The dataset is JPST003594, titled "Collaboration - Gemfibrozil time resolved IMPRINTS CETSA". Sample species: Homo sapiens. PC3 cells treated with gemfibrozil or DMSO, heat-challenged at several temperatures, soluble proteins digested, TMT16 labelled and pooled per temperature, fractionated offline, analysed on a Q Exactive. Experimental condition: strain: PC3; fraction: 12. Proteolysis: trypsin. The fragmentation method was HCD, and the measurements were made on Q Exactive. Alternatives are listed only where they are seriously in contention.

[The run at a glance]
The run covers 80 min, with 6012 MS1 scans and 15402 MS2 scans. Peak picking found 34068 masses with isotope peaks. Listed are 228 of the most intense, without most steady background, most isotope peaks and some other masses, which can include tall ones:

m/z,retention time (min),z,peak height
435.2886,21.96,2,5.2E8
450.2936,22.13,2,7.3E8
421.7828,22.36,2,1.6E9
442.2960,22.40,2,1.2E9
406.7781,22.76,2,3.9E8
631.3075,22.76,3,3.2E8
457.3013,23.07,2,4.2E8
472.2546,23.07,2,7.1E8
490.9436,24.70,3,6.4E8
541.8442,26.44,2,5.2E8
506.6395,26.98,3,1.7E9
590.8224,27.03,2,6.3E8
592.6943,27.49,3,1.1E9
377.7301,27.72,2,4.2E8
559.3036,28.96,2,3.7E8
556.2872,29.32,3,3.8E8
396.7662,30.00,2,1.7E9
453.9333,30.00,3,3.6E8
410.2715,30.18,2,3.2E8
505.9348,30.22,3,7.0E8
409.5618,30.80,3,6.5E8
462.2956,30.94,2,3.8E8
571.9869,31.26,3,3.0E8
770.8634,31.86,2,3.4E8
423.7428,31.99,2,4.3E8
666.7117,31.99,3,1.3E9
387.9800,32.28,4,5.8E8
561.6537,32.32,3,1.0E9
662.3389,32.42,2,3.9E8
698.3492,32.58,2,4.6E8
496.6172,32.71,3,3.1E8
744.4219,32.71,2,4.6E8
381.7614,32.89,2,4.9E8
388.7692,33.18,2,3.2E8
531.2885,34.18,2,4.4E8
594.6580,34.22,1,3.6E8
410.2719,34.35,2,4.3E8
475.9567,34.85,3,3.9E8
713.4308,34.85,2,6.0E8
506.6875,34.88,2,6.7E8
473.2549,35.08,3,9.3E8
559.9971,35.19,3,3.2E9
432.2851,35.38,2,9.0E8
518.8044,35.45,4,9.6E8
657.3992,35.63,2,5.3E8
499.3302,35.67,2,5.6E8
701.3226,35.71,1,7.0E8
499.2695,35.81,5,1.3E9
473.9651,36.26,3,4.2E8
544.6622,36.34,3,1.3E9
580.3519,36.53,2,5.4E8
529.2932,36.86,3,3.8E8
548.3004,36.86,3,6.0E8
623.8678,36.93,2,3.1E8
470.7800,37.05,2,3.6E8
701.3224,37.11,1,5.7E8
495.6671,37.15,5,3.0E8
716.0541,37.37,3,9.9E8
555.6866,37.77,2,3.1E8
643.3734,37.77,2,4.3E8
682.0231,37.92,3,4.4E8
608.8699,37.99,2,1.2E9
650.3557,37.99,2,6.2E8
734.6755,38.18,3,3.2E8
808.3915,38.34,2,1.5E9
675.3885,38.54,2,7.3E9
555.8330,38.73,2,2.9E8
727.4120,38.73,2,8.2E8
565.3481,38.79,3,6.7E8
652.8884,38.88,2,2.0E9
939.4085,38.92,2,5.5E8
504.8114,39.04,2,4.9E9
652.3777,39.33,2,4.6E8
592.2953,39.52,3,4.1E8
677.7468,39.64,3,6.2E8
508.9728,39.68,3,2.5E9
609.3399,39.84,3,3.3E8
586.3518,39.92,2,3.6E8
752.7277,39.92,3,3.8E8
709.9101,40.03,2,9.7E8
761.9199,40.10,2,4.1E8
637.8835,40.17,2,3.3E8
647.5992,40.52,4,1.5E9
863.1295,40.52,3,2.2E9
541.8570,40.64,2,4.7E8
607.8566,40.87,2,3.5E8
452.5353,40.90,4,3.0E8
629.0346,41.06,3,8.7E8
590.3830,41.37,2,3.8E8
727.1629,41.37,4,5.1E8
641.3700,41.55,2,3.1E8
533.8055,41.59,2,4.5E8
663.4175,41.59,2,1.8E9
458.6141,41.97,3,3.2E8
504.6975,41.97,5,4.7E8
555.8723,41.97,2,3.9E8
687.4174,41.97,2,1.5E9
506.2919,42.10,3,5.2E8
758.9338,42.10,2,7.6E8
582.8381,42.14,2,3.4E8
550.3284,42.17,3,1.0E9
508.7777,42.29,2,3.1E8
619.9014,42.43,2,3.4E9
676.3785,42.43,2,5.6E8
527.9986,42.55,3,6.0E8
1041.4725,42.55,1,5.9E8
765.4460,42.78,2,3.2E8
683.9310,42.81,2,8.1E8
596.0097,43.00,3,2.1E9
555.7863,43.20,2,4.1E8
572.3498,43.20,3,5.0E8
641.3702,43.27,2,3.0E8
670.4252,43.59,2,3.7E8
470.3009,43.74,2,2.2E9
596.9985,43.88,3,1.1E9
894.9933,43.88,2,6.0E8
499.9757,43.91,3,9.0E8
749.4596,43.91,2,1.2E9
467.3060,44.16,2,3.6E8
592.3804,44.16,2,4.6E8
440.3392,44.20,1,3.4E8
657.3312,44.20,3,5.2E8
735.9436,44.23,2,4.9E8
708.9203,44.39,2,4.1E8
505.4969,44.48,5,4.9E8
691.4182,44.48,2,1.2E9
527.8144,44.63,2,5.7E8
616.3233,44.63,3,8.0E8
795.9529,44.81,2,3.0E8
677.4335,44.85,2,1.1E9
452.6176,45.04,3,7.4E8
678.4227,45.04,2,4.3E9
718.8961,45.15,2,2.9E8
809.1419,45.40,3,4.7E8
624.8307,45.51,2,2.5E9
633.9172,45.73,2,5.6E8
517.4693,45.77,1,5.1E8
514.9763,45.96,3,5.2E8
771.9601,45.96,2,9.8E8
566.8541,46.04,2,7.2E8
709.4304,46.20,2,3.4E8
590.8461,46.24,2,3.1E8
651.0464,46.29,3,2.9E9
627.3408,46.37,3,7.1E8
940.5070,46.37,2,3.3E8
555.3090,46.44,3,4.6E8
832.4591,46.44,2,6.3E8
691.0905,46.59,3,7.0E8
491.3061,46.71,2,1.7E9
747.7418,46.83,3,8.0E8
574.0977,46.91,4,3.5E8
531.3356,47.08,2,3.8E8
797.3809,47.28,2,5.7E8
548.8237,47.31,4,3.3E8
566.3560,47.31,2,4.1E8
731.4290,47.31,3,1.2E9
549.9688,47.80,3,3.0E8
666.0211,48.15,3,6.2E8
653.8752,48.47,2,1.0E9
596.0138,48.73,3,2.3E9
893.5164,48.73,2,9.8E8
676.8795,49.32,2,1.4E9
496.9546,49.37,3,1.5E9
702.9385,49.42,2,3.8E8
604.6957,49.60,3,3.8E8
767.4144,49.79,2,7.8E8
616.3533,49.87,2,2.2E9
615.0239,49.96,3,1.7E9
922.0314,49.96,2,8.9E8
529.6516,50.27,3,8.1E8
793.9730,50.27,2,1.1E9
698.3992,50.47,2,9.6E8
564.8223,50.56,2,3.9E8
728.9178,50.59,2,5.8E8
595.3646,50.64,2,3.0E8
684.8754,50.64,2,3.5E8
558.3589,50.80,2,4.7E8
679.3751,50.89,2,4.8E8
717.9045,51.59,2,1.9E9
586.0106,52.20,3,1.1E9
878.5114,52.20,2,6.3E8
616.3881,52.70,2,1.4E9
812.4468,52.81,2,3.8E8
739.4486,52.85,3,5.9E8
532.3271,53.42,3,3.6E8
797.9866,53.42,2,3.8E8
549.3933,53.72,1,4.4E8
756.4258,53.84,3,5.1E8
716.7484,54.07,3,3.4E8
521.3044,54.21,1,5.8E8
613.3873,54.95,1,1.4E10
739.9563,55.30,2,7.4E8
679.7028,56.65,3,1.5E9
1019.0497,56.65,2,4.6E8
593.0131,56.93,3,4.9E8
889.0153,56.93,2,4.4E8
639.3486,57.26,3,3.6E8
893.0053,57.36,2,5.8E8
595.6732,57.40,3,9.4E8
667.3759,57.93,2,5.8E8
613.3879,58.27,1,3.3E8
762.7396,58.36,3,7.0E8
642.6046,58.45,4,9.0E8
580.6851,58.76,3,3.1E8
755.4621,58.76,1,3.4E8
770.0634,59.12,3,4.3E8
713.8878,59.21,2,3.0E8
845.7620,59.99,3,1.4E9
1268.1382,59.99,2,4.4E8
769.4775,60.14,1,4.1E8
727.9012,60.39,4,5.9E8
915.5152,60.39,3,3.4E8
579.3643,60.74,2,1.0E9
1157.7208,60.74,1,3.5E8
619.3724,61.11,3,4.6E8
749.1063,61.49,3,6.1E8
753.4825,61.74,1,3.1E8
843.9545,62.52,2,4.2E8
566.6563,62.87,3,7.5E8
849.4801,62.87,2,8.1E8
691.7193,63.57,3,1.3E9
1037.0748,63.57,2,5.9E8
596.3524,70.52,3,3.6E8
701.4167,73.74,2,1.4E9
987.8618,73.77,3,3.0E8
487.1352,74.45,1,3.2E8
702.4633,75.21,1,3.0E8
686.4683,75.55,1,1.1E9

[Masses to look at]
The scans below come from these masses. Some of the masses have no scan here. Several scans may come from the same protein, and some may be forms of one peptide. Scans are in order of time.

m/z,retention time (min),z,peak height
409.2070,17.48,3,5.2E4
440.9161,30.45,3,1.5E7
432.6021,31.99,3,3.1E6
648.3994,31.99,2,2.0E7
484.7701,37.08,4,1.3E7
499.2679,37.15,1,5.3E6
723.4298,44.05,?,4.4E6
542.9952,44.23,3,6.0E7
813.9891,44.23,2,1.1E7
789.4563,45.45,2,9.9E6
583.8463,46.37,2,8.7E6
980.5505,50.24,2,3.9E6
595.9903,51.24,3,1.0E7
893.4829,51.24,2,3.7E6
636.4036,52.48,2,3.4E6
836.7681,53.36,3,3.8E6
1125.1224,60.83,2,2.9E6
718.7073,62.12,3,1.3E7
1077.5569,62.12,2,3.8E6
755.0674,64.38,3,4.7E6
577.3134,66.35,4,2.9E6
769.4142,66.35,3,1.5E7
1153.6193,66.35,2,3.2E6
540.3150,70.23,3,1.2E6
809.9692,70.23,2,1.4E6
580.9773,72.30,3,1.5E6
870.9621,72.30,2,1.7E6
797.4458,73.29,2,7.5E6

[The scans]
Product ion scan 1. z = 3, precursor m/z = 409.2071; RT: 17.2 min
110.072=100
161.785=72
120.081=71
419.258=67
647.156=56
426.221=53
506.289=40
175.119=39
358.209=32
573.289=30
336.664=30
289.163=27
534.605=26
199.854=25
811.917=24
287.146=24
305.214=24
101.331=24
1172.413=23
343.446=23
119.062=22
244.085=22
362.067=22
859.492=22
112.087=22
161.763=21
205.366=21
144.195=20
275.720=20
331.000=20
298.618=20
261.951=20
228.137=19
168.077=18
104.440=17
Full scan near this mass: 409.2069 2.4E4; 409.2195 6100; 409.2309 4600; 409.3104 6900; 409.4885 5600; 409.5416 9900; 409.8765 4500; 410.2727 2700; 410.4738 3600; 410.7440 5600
Best hit: [TMTpro]-NSM[Oxidation]FHNR
Conf.: 0.99
Competing matches: none
From: Protein arginine N-methyltransferase 1 (PRMT1, Q99873)
Fragment matches:
110.072 imm H
120.081 imm F
419.258 b1
426.221 y3
506.289 b2
175.119 y1
573.289 y4
289.163 y2
287.146 y4++
305.214 tag ion
112.087 imm R-NH3

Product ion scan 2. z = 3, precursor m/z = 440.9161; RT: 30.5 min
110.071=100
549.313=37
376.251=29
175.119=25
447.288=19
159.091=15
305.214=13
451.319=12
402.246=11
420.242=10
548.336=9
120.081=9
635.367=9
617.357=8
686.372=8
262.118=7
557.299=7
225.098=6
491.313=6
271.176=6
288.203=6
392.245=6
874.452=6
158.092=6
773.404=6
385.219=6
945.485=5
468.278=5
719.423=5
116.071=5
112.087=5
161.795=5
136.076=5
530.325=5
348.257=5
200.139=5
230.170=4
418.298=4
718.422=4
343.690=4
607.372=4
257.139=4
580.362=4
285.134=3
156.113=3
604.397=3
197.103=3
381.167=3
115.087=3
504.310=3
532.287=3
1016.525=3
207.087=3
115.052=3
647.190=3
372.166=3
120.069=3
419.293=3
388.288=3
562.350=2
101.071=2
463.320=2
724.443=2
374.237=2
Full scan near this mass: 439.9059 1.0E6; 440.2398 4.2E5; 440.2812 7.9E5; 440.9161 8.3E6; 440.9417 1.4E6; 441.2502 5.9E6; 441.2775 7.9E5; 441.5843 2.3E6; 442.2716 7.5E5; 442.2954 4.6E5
Best hit: [TMTpro]-AATSHFNIR
Conf.: 0.99
Competing matches: none
From: N-acetylgalactosamine kinase (GALK2, Q01415)
Fragment matches:
110.071 imm H
549.313 y4
376.251 b1
175.119 y1
447.288 b2
305.214 tag ion
402.246 y3
548.336 b3
120.081 imm F
635.367 b4
617.357 b4-H2O
686.372 y5
262.118 internal FN
225.098 internal SH
271.176 y2-NH3
288.203 y2
874.452 y7
158.092 y1-NH3
773.404 y6
385.219 y3-NH3
945.485 y8
112.087 imm R-NH3
530.325 b3-H2O
348.257 a1
343.690 y5++
607.372 a4
257.139 internal HF-CO
285.134 internal HF
197.103 internal SH-CO
532.287 y4-NH3
207.087 internal SH-H2O
372.166 internal SHF
419.293 a2

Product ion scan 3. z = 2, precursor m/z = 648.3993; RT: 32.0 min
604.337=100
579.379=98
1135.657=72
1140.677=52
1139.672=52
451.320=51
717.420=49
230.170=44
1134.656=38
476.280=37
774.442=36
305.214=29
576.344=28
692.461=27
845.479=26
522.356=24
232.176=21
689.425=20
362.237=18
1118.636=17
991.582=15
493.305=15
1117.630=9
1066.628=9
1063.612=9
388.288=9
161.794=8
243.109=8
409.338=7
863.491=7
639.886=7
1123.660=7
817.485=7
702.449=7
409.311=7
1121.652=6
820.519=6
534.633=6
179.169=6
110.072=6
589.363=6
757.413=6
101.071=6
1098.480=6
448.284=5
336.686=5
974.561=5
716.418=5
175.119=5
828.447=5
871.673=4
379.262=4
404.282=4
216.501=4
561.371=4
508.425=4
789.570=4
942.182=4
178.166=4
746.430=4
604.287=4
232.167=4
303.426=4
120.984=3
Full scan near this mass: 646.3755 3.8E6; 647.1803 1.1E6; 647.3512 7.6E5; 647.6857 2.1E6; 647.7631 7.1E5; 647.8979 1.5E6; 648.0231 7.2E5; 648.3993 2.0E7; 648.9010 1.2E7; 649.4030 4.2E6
Best hit: [TMTpro]-GNQIGAK[TMTpro]
Conf.: 0.99
Competing matches: none
From: Tubulin beta chain (TUBB, P07437) (or a close relative)
Fragment matches:
604.337 b3
579.379 y3
451.320 y1
717.420 b4
476.280 b2
774.442 b5
305.214 tag ion
576.344 a3
692.461 y4
845.479 b6
522.356 y2
689.425 a4
362.237 b1
243.109 internal NQ
639.886 prec-NH3++
817.485 a6
820.519 y5
757.413 b5-NH3
101.071 imm Q
448.284 a2
828.447 b6-NH3
561.371 y3-H2O

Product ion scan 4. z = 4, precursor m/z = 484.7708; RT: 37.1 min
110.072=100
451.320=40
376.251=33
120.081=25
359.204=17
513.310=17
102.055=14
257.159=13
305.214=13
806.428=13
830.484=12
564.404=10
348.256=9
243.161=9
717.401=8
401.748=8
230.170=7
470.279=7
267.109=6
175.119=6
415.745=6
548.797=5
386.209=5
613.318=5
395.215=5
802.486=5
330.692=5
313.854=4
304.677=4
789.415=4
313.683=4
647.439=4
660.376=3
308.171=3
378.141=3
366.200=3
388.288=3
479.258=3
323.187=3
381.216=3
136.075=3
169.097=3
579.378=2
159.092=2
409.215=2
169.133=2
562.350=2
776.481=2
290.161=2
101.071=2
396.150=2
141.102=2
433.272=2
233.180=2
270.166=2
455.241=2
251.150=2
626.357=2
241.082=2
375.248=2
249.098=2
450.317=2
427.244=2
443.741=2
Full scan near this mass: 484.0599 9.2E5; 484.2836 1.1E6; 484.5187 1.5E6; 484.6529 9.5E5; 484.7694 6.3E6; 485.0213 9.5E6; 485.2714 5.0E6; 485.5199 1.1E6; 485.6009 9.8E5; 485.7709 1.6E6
Best hit: [TMTpro]-AHFGIHEEM[Oxidation]LK[TMTpro]
Conf.: 0.99
Competing matches: none
From: Protein arginine N-methyltransferase 1 (PRMT1, Q99873) (or a close relative)
Fragment matches:
110.072 imm H
451.320 y1
376.251 b1
120.081 imm F
359.204 b4++
513.310 b2
102.055 imm E
257.159 b2++
305.214 tag ion
830.484 b5
564.404 y2
348.256 a1
717.401 b4
267.109 internal HE
415.745 b5++
548.797 b7++
613.318 b8++
802.486 a5
330.692 b3++
647.439 y3-CH4SO
660.376 b3
308.171 internal GIH
378.141 internal HEE-H2O
366.200 b7+++
323.187 b6+++
409.215 b8+++
776.481 y4-CH4SO
396.150 internal HEE
455.241 internal HFGI
251.150 internal IH
249.098 internal HE-H2O

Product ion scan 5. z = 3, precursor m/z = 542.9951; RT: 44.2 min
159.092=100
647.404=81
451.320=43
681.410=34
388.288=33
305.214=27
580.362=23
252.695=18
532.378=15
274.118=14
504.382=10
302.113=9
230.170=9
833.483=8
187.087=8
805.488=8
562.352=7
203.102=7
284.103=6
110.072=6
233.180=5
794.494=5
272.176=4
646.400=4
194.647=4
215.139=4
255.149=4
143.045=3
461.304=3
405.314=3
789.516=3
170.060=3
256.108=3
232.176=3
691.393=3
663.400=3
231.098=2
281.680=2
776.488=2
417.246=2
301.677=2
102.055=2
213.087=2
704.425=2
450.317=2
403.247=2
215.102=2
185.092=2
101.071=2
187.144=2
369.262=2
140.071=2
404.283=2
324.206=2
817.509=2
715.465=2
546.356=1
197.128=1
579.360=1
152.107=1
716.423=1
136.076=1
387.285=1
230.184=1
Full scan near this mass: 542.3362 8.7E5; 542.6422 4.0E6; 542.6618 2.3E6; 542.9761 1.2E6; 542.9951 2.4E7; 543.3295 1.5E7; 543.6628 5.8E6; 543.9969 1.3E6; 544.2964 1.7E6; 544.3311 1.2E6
Best hit: [Acetyl]-MK[TMTpro]NLLTEK[TMTpro]
Conf.: 0.95
Competing matches: none
From: Protein SFI1 homolog (SFI1, A8K8P3)
Fragment matches:
451.320 y1
681.410 y3
305.214 tag ion
580.362 y2
833.483 b4
805.488 a4
562.352 y2-H2O
794.494 y4
663.400 y3-H2O
281.680 y2-H2O++
776.488 y4-H2O
417.246 b4++
102.055 imm E

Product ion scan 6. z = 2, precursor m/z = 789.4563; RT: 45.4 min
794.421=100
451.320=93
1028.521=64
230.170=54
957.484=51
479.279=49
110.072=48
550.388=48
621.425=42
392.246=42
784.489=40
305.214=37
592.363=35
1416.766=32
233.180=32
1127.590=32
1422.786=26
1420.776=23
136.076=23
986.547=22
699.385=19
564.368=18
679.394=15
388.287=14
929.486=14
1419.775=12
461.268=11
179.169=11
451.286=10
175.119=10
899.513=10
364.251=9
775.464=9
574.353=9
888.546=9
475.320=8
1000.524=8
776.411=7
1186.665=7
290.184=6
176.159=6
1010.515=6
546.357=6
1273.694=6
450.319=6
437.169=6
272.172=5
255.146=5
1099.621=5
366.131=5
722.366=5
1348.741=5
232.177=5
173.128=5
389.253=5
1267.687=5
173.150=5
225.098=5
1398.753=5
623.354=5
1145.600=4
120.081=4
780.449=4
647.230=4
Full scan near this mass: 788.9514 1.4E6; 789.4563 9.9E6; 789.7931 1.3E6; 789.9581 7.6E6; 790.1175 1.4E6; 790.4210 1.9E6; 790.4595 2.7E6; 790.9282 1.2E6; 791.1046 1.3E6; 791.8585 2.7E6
Best hit: [TMTpro]-SSISDYAVK[TMTpro]
Conf.: 0.99
Competing matches: none
From: Protein arginine N-methyltransferase 1 (PRMT1, Q99873)
Fragment matches:
794.421 b5
451.320 y1
1028.521 b7
957.484 b6
479.279 b2
550.388 y2
621.425 y3
392.246 b1
784.489 y4
305.214 tag ion
592.363 b3
1127.590 b8
136.076 imm Y
986.547 y6
564.368 a3
679.394 b4
929.486 a6
461.268 b2-H2O
451.286 a2
899.513 y5
364.251 a1
574.353 b3-H2O
1000.524 a7
776.411 b5-H2O
1186.665 y8
1010.515 b7-H2O
437.169 internal SDYA
366.131 internal SDY
780.449 prec-H2O++

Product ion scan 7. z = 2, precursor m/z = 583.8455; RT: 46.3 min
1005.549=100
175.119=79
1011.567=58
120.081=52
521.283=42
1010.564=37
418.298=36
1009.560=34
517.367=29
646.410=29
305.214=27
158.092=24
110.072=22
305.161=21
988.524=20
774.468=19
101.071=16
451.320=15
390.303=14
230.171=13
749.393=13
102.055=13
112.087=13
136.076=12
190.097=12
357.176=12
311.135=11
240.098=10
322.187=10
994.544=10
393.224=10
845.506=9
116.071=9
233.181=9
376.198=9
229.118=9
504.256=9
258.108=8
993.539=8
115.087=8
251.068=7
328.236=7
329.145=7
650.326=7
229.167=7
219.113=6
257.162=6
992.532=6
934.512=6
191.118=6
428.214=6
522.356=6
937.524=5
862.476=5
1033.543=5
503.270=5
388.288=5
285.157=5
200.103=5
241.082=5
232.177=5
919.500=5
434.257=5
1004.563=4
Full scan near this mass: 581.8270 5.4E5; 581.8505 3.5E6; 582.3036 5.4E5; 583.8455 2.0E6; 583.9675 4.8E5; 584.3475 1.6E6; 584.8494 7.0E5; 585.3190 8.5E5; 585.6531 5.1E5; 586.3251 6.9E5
Best hit: [TMTpro]-LVEQAFR
Conf.: 0.99
Competing matches: none
From: Forkhead box protein K1 (FOXK1, P85037) (or a close relative)
Fragment matches:
175.119 y1
120.081 imm F
521.283 y4
418.298 b1
517.367 b2
646.410 b3
305.214 tag ion
158.092 y1-NH3
305.161 y2-NH3
774.468 b4
101.071 imm Q
390.303 a1
749.393 y6
102.055 imm E
112.087 imm R-NH3
357.176 internal VEQ
311.135 internal EQA-H2O
240.098 internal EQ-H2O
322.187 y2
393.224 y3
845.506 b5
376.198 y3-NH3
229.118 internal VE
504.256 y4-NH3
258.108 internal EQ
329.145 internal EQA
650.326 y5
219.113 internal AF
191.118 internal AF-CO
428.214 internal VEQA
503.270 y4-H2O
200.103 internal QA

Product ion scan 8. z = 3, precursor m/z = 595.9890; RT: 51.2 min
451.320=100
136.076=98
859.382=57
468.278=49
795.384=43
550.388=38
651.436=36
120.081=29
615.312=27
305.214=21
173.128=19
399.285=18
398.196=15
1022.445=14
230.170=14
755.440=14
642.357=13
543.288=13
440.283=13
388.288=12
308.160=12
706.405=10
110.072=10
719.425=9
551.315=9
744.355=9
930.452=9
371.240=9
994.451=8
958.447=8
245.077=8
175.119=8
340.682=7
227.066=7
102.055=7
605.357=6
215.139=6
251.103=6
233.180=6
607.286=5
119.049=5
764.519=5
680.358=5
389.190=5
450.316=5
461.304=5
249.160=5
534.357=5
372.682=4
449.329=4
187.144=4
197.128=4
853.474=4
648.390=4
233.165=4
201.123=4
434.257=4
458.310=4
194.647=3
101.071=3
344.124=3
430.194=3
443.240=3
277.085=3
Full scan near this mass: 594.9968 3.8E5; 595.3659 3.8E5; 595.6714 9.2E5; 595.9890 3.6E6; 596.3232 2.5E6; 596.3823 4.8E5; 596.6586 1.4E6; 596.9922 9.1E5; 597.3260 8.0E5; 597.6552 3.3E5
Best hit: [TMTpro]-YM[Oxidation]EDYLTVK[TMTpro]
Conf.: 0.99
Competing matches: none
From: Protein arginine N-methyltransferase 1 (PRMT1, Q99873)
Fragment matches:
451.320 y1
136.076 imm Y
859.382 b4
468.278 b1
795.384 b4-CH4SO
550.388 y2
651.436 y3
615.312 b2
305.214 tag ion
173.128 internal TV-CO
1022.445 b5
440.283 a1
551.315 b2-CH4SO
744.355 b3
994.451 a5
958.447 b5-CH4SO
245.077 internal ED
227.066 internal ED-H2O
102.055 imm E
215.139 internal LT
764.519 y4
680.358 b3-CH4SO
187.144 internal LT-CO
197.128 internal LT-H2O
201.123 internal TV
277.085 internal M[Oxidation]E

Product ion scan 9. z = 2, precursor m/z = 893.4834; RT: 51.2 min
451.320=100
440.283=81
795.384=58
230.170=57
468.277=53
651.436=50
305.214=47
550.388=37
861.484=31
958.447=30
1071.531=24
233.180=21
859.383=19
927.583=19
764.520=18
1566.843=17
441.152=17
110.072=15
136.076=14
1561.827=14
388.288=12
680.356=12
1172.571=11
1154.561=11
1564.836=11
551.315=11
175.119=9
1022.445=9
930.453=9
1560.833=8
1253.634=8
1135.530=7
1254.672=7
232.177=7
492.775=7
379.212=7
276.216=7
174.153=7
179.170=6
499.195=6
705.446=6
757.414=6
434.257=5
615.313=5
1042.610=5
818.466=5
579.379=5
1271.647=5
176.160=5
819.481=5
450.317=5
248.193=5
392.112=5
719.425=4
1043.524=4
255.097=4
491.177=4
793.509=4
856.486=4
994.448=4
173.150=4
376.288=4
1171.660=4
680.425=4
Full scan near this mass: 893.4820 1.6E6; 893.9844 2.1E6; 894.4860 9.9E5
Same neutral mass as scan 8, at another charge and at about the same time. Recurring here: that scan's b1, b2, b4, b5, y1, y2, y3 and y4.
Best hit: [TMTpro]-YM[Oxidation]EDYLTVK[TMTpro]
Conf.: 0.99
Competing matches: none
From: Protein arginine N-methyltransferase 1 (PRMT1, Q99873)
Fragment matches:
451.320 y1
440.283 a1
795.384 b4-CH4SO
468.277 b1
651.436 y3
305.214 tag ion
550.388 y2
861.484 prec-CH4SO++
958.447 b5-CH4SO
1071.531 b6-CH4SO
859.383 b4
927.583 y5
764.520 y4
136.076 imm Y
680.356 b3-CH4SO
551.315 b2-CH4SO
1022.445 b5
1135.530 b6
615.313 b2
1042.610 y6
1271.647 b8-CH4SO
392.112 internal M[Oxidation]ED
994.448 a5
1171.660 y7

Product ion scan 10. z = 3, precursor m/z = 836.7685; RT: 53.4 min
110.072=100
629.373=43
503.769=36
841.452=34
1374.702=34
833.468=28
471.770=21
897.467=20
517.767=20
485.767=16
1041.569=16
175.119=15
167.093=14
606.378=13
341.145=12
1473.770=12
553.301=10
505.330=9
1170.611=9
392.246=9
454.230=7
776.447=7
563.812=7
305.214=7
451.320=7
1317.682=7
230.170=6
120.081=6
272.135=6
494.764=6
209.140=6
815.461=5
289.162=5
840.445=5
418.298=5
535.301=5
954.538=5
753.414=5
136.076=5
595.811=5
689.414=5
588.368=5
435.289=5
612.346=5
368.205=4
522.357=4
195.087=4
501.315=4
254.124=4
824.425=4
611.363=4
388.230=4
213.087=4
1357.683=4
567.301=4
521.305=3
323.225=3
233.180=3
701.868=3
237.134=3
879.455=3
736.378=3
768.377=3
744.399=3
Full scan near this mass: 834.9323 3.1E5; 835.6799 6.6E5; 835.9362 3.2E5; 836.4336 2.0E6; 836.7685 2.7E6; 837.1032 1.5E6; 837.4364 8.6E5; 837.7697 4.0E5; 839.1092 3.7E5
Best hit: [TMTpro]-SLTM[Oxidation]SGHVGFESLPDQLVNR as its M+1 isotope
Conf.: 0.99
Competing matches: none
From: Septin-10 (SEPTIN10, Q9P0V9)
Fragment matches:
110.072 imm H
629.373 y5
841.452 y7
1374.702 y12
833.468 b6-CH4SO
897.467 b6
517.767 b7++
1041.569 y9
175.119 y1
167.093 internal GH-CO
606.378 b3
341.145 internal PDQ
1473.770 y13
553.301 internal PDQLV
505.330 b2
1170.611 y10
392.246 b1
454.230 internal LPDQ
776.447 b5-CH4SO
305.214 tag ion
1317.682 y11
120.081 imm F
272.135 y2-NH3
209.140 internal HV-CO
289.162 y2
840.445 b5
954.538 y8
753.414 b4
595.811 b9++
689.414 b4-CH4SO
588.368 b3-H2O
612.346 y5-NH3
195.087 internal GH
501.315 y4
824.425 y7-NH3
388.230 y3
213.087 internal PD
1357.683 y12-NH3
567.301 b8++
237.134 internal HV
879.455 b6-H2O
768.377 b12-H2O++
744.399 y6

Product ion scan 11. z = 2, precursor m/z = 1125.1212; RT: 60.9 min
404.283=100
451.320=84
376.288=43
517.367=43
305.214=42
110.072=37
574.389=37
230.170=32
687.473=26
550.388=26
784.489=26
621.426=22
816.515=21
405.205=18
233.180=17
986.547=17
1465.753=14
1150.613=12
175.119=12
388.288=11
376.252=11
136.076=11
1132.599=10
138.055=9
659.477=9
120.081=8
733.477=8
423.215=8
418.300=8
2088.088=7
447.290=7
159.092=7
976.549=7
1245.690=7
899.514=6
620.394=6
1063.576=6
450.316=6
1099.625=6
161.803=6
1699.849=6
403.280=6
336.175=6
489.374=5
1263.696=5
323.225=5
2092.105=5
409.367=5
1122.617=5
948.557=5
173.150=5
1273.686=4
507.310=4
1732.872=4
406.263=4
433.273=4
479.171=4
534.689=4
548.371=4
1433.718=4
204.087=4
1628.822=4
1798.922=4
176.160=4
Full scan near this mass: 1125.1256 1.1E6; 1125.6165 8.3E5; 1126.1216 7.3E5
Against scan 6, the neutral mass is about 671.33 Da heavier. The peaks in common include that scan's y1, y2, y3, y4, y5 and y6. Shifted by that mass: scan 6's b1 to 1063.576 (b7 here), b2 to 1150.613 (b8 here), b3 to 1263.696 (b9 here), b5 to 1465.753 (b11 here), b6 to 1628.822 (b12 here).
Best hit: [TMTpro]-VIGIEC[Carbamidomethyl]SSISDYAVK[TMTpro]
Conf.: 0.99
Competing matches: none
From: Protein arginine N-methyltransferase 1 (PRMT1, Q99873)
Fragment matches:
404.283 b1
451.320 y1
376.288 a1
517.367 b2
305.214 tag ion
574.389 b3
687.473 b4
550.388 y2
784.489 y4
621.426 y3
816.515 b5
986.547 y6
1465.753 b11
1150.613 b8
136.076 imm Y
1132.599 b8-H2O
659.477 a4
976.549 b6
1245.690 b9-H2O
899.514 y5
1063.576 b7
1099.625 y7
1699.849 b13
489.374 a2
1263.696 b9
1122.617 a8
948.557 a6
1273.686 y9
1732.872 y13
1433.718 y10
1628.822 b12
1798.922 b14

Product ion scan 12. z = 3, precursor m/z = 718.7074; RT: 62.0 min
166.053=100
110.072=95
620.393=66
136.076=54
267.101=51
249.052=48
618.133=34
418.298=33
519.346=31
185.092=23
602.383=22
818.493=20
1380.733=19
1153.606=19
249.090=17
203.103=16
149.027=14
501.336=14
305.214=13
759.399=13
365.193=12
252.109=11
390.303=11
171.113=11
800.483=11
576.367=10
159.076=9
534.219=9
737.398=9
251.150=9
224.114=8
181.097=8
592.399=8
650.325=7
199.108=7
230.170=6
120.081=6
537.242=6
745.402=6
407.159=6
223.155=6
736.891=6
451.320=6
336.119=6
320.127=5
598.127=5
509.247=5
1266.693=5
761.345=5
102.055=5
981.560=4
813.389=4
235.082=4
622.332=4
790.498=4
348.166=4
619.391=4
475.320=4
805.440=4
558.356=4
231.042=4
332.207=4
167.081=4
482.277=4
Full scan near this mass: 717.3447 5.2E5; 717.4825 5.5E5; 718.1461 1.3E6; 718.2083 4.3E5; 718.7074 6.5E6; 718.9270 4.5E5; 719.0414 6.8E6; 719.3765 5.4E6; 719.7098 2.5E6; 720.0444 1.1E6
Best hit: [TMTpro]-LTTPTYGDLNHLVSATM[Oxidation]
Conf.: 0.99
Competing matches: none
From: Tubulin beta chain (TUBB, P07437) (or a close relative)
Fragment matches:
166.053 y1
110.072 imm H
620.393 b3
136.076 imm Y
267.101 y2
418.298 b1
519.346 b2
602.383 b3-H2O
818.493 b5
1380.733 b10
1153.606 b8
249.090 y2-H2O
203.103 y2-CH4SO
501.336 b2-H2O
305.214 tag ion
759.399 b11++
365.193 internal LNH
252.109 internal NH
390.303 a1
171.113 internal TP-CO
800.483 b5-H2O
159.076 internal SA
534.219 internal PTYGD
251.150 internal HL
224.114 internal NH-CO
181.097 internal TP-H2O
592.399 a3
199.108 internal TP
407.159 y4-H2O
223.155 internal HL-CO
336.119 internal YGD
320.127 y3-H2O
1266.693 b9
102.055 y1-CH4SO
981.560 b6
790.498 a5

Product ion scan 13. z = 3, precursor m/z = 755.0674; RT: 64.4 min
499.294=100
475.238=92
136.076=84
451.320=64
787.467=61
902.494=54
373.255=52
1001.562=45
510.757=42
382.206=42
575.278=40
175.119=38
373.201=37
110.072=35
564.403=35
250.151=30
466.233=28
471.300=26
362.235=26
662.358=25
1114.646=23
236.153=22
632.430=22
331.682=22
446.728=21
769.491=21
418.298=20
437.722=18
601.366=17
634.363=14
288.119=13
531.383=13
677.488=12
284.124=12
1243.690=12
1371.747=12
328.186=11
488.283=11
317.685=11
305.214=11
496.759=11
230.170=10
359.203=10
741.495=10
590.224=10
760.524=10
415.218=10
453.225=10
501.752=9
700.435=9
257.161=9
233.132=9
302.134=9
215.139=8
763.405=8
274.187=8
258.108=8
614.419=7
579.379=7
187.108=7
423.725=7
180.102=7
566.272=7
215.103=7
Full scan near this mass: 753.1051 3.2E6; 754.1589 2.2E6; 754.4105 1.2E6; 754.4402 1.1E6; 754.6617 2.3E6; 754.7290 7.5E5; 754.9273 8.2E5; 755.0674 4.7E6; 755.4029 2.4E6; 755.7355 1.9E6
Best hit: [TMTpro]-GHYTEGAELVDSVLDVVR
Conf.: 0.99
Competing matches: none
From: Tubulin beta chain (TUBB, P07437) (or a close relative)
Fragment matches:
499.294 b2
475.238 b6++
136.076 imm Y
787.467 y7
902.494 y8
373.255 y3
1001.562 y9
510.757 b7++
382.206 b4++
575.278 b8++
175.119 y1
373.201 b4-H2O++
110.072 imm H
250.151 b2++
466.233 b6-H2O++
471.300 a2
362.235 b1
662.358 b3
1114.646 y10
331.682 b3++
446.728 b5++
437.722 b5-H2O++
601.366 y5
634.363 a3
288.119 internal TEG
284.124 internal VDS-H2O
1243.690 y11
1371.747 y13
328.186 internal LVD
488.283 y4
305.214 tag ion
415.218 internal LVDS
501.752 b7-H2O++
700.435 y6
257.161 y2-NH3
302.134 internal VDS
763.405 b4
274.187 y2
258.108 internal EGA
187.108 internal SV
566.272 b8-H2O++
215.103 internal VD

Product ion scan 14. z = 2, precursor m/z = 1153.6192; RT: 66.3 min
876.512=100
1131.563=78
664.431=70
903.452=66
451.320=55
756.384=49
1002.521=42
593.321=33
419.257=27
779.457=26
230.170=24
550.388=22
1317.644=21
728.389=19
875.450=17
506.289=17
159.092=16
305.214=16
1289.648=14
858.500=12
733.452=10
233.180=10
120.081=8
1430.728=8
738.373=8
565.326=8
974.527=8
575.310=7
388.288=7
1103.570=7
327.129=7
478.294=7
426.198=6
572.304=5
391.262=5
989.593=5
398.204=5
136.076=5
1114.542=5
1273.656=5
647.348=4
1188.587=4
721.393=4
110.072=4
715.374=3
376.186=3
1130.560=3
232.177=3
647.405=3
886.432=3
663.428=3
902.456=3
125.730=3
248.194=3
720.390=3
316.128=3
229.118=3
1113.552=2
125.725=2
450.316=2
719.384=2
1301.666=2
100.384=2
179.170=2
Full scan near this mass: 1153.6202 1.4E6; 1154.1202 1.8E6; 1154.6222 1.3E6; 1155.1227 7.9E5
Best hit: [TMTpro]-NSSYFVEWIPN[Deamidated]NVK[TMTpro]
Conf.: 0.99
Competing matches: none
From: Tubulin beta chain (TUBB, P07437) (or a close relative)
Fragment matches:
876.512 y5
1131.563 b7
664.431 y3
903.452 b5
451.320 y1
756.384 b4
1002.521 b6
593.321 b3
419.257 b1
779.457 y4
550.388 y2
1317.644 b8
728.389 a4
506.289 b2
159.092 imm W
305.214 tag ion
1289.648 a8
120.081 imm F
1430.728 b9
738.373 b4-H2O
565.326 a3
974.527 a6
575.310 b3-H2O
1103.570 a7
327.129 internal PN[Deamidated]N
478.294 a2
426.198 internal PN[Deamidated]NV
391.262 a1
989.593 y6
136.076 imm Y
1114.542 b7-NH3
376.186 internal FVE
647.405 y3-NH3
886.432 b5-NH3
316.128 internal EW
229.118 internal VE
1113.552 b7-H2O

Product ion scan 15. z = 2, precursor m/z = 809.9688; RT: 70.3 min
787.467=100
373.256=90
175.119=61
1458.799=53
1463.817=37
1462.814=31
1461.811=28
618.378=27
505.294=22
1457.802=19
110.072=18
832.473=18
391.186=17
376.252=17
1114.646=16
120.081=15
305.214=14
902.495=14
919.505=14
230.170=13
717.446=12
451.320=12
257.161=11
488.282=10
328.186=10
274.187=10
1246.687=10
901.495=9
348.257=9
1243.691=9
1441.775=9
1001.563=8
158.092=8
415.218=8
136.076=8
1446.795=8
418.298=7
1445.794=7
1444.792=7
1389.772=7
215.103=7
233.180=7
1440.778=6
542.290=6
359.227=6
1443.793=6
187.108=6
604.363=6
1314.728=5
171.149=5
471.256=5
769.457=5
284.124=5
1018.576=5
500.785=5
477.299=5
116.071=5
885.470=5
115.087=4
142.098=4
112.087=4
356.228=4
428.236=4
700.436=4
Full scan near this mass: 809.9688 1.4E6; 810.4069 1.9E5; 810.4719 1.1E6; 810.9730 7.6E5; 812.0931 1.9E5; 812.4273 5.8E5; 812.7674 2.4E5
Compared with scan 13, the neutral mass is about 644.26 Da lighter. Shared peaks include scan 13's y3, y4, y6, y7, y8, y9, y10 and y11.
Best hit: [TMTpro]-AELVDSVLDVVR
Conf.: 0.99
Competing matches: none
From: Tubulin beta chain (TUBB, P07437) (or a close relative)
Fragment matches:
787.467 y7
373.256 y3
175.119 y1
618.378 b3
505.294 b2
832.473 b5
376.252 b1
1114.646 y10
305.214 tag ion
902.495 y8
919.505 b6
717.446 b4
257.161 y2-NH3
488.282 y4
328.186 internal LVD
274.187 y2
1246.687 b9
901.495 b6-H2O
348.257 a1
1243.691 y11
1001.563 y9
158.092 y1-NH3
415.218 internal LVDS
215.103 internal VD
187.108 internal SV
471.256 y4-NH3
769.457 y7-H2O
1018.576 b7
477.299 a2
885.470 y8-NH3
112.087 imm R-NH3
356.228 y3-NH3
700.436 y6

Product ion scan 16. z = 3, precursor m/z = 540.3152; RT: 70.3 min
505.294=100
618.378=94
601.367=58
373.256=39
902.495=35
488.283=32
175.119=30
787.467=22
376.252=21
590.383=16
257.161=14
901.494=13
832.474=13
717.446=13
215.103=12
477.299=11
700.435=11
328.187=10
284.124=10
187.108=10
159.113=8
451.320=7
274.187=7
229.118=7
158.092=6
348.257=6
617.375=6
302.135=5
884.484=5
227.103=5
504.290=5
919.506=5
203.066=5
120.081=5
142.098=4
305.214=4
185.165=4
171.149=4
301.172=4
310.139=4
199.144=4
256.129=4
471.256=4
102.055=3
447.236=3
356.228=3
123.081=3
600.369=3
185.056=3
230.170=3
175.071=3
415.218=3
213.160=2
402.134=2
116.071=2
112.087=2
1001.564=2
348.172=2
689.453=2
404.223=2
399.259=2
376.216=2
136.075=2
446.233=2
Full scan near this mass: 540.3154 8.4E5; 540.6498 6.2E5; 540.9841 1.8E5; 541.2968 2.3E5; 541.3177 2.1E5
The same neutral mass as scan 15, at another charge and at about the same time. Recurring here: that scan's y1, y2, y3, y4, y6, y7, y8 and y9.
Best hit: [TMTpro]-AELVDSVLDVVR
Conf.: 0.99
Competing matches: none
From: Tubulin beta chain (TUBB, P07437) (or a close relative)
Fragment matches:
505.294 b2
618.378 b3
601.367 y5
373.256 y3
902.495 y8
488.283 y4
175.119 y1
787.467 y7
376.252 b1
590.383 a3
257.161 y2-NH3
901.494 b6-H2O
832.474 b5
717.446 b4
215.103 internal VD
477.299 a2
700.435 y6
328.187 internal LVD
284.124 internal VDS-H2O
187.108 internal SV
159.113 internal SV-CO
274.187 y2
229.118 internal LD
158.092 y1-NH3
348.257 a1
302.135 internal VDS
884.484 y8-H2O
919.506 b6
203.066 internal DS
305.214 tag ion
185.165 internal LV-CO
171.149 internal VV-CO
199.144 internal VV
471.256 y4-NH3
102.055 imm E
356.228 y3-NH3
600.369 b3-H2O
185.056 internal DS-H2O
175.071 internal DS-CO
415.218 internal LVDS
213.160 internal LV
112.087 imm R-NH3
1001.564 y9
689.453 a4

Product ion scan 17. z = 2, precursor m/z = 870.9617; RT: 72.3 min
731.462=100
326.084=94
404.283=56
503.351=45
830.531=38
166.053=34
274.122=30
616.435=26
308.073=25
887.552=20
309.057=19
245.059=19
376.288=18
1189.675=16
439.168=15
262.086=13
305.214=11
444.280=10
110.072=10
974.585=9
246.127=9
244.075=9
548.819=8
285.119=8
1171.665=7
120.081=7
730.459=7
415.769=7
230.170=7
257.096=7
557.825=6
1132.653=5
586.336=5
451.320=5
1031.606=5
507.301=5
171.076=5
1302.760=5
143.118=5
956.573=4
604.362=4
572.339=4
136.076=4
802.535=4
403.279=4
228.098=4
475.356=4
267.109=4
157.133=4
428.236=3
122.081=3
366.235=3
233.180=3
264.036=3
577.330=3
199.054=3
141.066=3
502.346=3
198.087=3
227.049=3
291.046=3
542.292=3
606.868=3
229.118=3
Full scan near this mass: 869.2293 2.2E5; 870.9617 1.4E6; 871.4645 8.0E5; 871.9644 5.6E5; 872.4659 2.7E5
Best hit: [TMTpro]-VVLDVGSGTGILC[Carbamidomethyl]M[Oxidation]
Conf.: 0.99
Competing matches: none
From: Protein arginine N-methyltransferase 1 (PRMT1, Q99873)
Fragment matches:
731.462 b4
326.084 y2
404.283 b1
503.351 b2
830.531 b5
166.053 y1
274.122 internal LC[Carbamidomethyl]
616.435 b3
308.073 y2-H2O
887.552 b6
376.288 a1
1189.675 b10
439.168 y3
262.086 y2-CH4SO
305.214 tag ion
974.585 b7
246.127 internal LC[Carbamidomethyl]-CO
1171.665 b10-H2O
1132.653 b9
1031.606 b8
1302.760 b11
956.573 b7-H2O
802.535 a5
475.356 a2
229.118 internal LD

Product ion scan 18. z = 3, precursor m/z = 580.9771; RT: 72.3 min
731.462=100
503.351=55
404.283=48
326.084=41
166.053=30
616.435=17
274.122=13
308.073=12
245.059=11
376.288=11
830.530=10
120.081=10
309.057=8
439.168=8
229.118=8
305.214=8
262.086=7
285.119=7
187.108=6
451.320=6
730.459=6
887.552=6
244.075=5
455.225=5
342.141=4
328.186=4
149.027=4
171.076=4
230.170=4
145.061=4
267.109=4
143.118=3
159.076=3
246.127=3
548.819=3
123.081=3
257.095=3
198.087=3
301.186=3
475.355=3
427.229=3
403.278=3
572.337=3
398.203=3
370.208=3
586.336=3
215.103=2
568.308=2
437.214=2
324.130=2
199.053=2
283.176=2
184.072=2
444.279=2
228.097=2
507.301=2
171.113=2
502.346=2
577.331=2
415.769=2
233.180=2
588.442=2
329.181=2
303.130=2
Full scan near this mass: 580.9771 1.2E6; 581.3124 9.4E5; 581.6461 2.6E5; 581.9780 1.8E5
The same neutral mass as scan 17, in a different charge state and at about the same time. Shared peaks include scan 17's b2, b3, b4, b5, b6, y1, y2 and y3.
Best hit: [TMTpro]-VVLDVGSGTGILC[Carbamidomethyl]M[Oxidation]
Conf.: 0.99
Competing matches: none
From: Protein arginine N-methyltransferase 1 (PRMT1, Q99873)
Fragment matches:
731.462 b4
503.351 b2
404.283 b1
326.084 y2
166.053 y1
616.435 b3
274.122 internal LC[Carbamidomethyl]
308.073 y2-H2O
376.288 a1
830.530 b5
439.168 y3
229.118 internal LD
305.214 tag ion
262.086 y2-CH4SO
187.108 internal DV-CO
887.552 b6
328.186 internal VLD
145.061 internal GS
143.118 internal GI-CO
159.076 internal GT
246.127 internal LC[Carbamidomethyl]-CO
475.355 a2
215.103 internal DV
171.113 internal GI
588.442 a3
329.181 internal GTGI
303.130 internal GSGT

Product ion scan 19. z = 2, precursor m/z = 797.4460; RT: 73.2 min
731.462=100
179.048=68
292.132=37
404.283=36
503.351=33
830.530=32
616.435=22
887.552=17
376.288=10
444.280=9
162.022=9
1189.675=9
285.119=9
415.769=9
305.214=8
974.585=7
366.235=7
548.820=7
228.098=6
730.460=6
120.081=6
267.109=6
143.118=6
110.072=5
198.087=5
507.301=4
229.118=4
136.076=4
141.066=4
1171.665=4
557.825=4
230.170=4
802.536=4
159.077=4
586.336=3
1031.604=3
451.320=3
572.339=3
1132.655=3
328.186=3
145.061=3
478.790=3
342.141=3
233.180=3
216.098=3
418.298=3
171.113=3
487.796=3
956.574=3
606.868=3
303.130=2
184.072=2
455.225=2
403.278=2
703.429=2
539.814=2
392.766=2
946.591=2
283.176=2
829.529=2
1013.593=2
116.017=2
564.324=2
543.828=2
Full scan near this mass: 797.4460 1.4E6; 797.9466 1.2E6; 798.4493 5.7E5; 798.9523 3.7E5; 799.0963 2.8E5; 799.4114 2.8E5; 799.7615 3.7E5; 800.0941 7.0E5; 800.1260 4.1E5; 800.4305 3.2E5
Compared with scan 17, this peptide measures about 147.03 Da lighter. Shared peaks include scan 17's b3, b4, b5, b6, b7, b8, b9 and b10. Moved by the same mass: scan 17's y2 to 179.048 (y1 here), y3 to 292.132 (y2 here).
Best hit: [TMTpro]-VVLDVGSGTGILC[Carbamidomethyl]
Conf.: 0.99
Competing matches: none
From: Protein arginine N-methyltransferase 1 (PRMT1, Q99873)
Fragment matches:
731.462 b4
179.048 y1
292.132 y2
404.283 b1
503.351 b2
830.530 b5
616.435 b3
887.552 b6
376.288 a1
1189.675 b10
305.214 tag ion
974.585 b7
143.118 internal GI-CO
198.087 internal GTG-H2O
229.118 internal LD
141.066 internal GT-H2O
1171.665 b10-H2O
802.536 a5
159.077 internal GT
1031.604 b8
1132.655 b9
328.186 internal VLD
145.061 internal GS
216.098 internal GTG
171.113 internal GI
956.574 b7-H2O
303.130 internal GSGT
946.591 a7
1013.593 b8-H2O

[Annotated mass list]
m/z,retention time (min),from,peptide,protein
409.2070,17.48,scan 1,[TMTpro]-NSM[Oxidation]FHNR,PRMT1
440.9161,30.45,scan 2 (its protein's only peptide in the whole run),[TMTpro]-AATSHFNIR,GALK2 (rests on one peptide)
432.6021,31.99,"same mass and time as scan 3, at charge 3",[TMTpro]-GNQIGAK[TMTpro],TUBB (or a close relative)
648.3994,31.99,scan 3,[TMTpro]-GNQIGAK[TMTpro],TUBB (or a close relative)
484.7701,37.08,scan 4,[TMTpro]-AHFGIHEEM[Oxidation]LK[TMTpro],PRMT1 (or a close relative)
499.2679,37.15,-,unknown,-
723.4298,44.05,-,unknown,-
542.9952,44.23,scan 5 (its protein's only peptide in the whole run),[Acetyl]-MK[TMTpro]NLLTEK[TMTpro],SFI1 (rests on one peptide)
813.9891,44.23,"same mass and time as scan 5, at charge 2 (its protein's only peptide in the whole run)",[Acetyl]-MK[TMTpro]NLLTEK[TMTpro],SFI1 (rests on one peptide)
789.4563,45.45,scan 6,[TMTpro]-SSISDYAVK[TMTpro],PRMT1
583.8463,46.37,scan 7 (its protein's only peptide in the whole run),[TMTpro]-LVEQAFR,FOXK1 (or a close relative) (rests on one peptide)
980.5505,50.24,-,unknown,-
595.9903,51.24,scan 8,[TMTpro]-YM[Oxidation]EDYLTVK[TMTpro],PRMT1
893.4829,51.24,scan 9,[TMTpro]-YM[Oxidation]EDYLTVK[TMTpro],PRMT1
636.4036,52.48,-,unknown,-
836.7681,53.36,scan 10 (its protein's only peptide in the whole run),[TMTpro]-SLTM[Oxidation]SGHVGFESLPDQLVNR as its M+1 isotope,SEPTIN10 (rests on one peptide)
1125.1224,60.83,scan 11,[TMTpro]-VIGIEC[Carbamidomethyl]SSISDYAVK[TMTpro],PRMT1
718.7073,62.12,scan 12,[TMTpro]-LTTPTYGDLNHLVSATM[Oxidation],TUBB (or a close relative)
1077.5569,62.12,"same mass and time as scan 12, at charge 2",[TMTpro]-LTTPTYGDLNHLVSATM[Oxidation],TUBB (or a close relative)
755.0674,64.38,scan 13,[TMTpro]-GHYTEGAELVDSVLDVVR,TUBB (or a close relative)
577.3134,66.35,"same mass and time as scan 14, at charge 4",[TMTpro]-NSSYFVEWIPN[Deamidated]NVK[TMTpro],TUBB (or a close relative)
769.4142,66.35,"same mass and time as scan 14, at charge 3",[TMTpro]-NSSYFVEWIPN[Deamidated]NVK[TMTpro],TUBB (or a close relative)
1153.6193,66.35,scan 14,[TMTpro]-NSSYFVEWIPN[Deamidated]NVK[TMTpro],TUBB (or a close relative)
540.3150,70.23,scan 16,[TMTpro]-AELVDSVLDVVR,TUBB (or a close relative)
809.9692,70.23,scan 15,[TMTpro]-AELVDSVLDVVR,TUBB (or a close relative)
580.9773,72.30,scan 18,[TMTpro]-VVLDVGSGTGILC[Carbamidomethyl]M[Oxidation],PRMT1
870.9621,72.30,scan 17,[TMTpro]-VVLDVGSGTGILC[Carbamidomethyl]M[Oxidation],PRMT1
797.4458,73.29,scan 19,[TMTpro]-VVLDVGSGTGILC[Carbamidomethyl],PRMT1

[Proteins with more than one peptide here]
- Scans 1, 4, 6, 8, 9, 11, 17, 18 and 19: 7 peptides of Protein arginine N-methyltransferase 1 (PRMT1, Q99873). These scans cover residues 58-68, 78-84, 91-104, 114-128 and 318-326 of its 371 residues. 1 of the peptides could also come from a close relative.
- Scans 3, 12, 13, 14, 15 and 16: 5 peptides of Tubulin beta chain (TUBB, P07437). These scans cover residues 13-19, 104-121, 217-233 and 337-350 of its 444 residues. Each could also come from a close relative.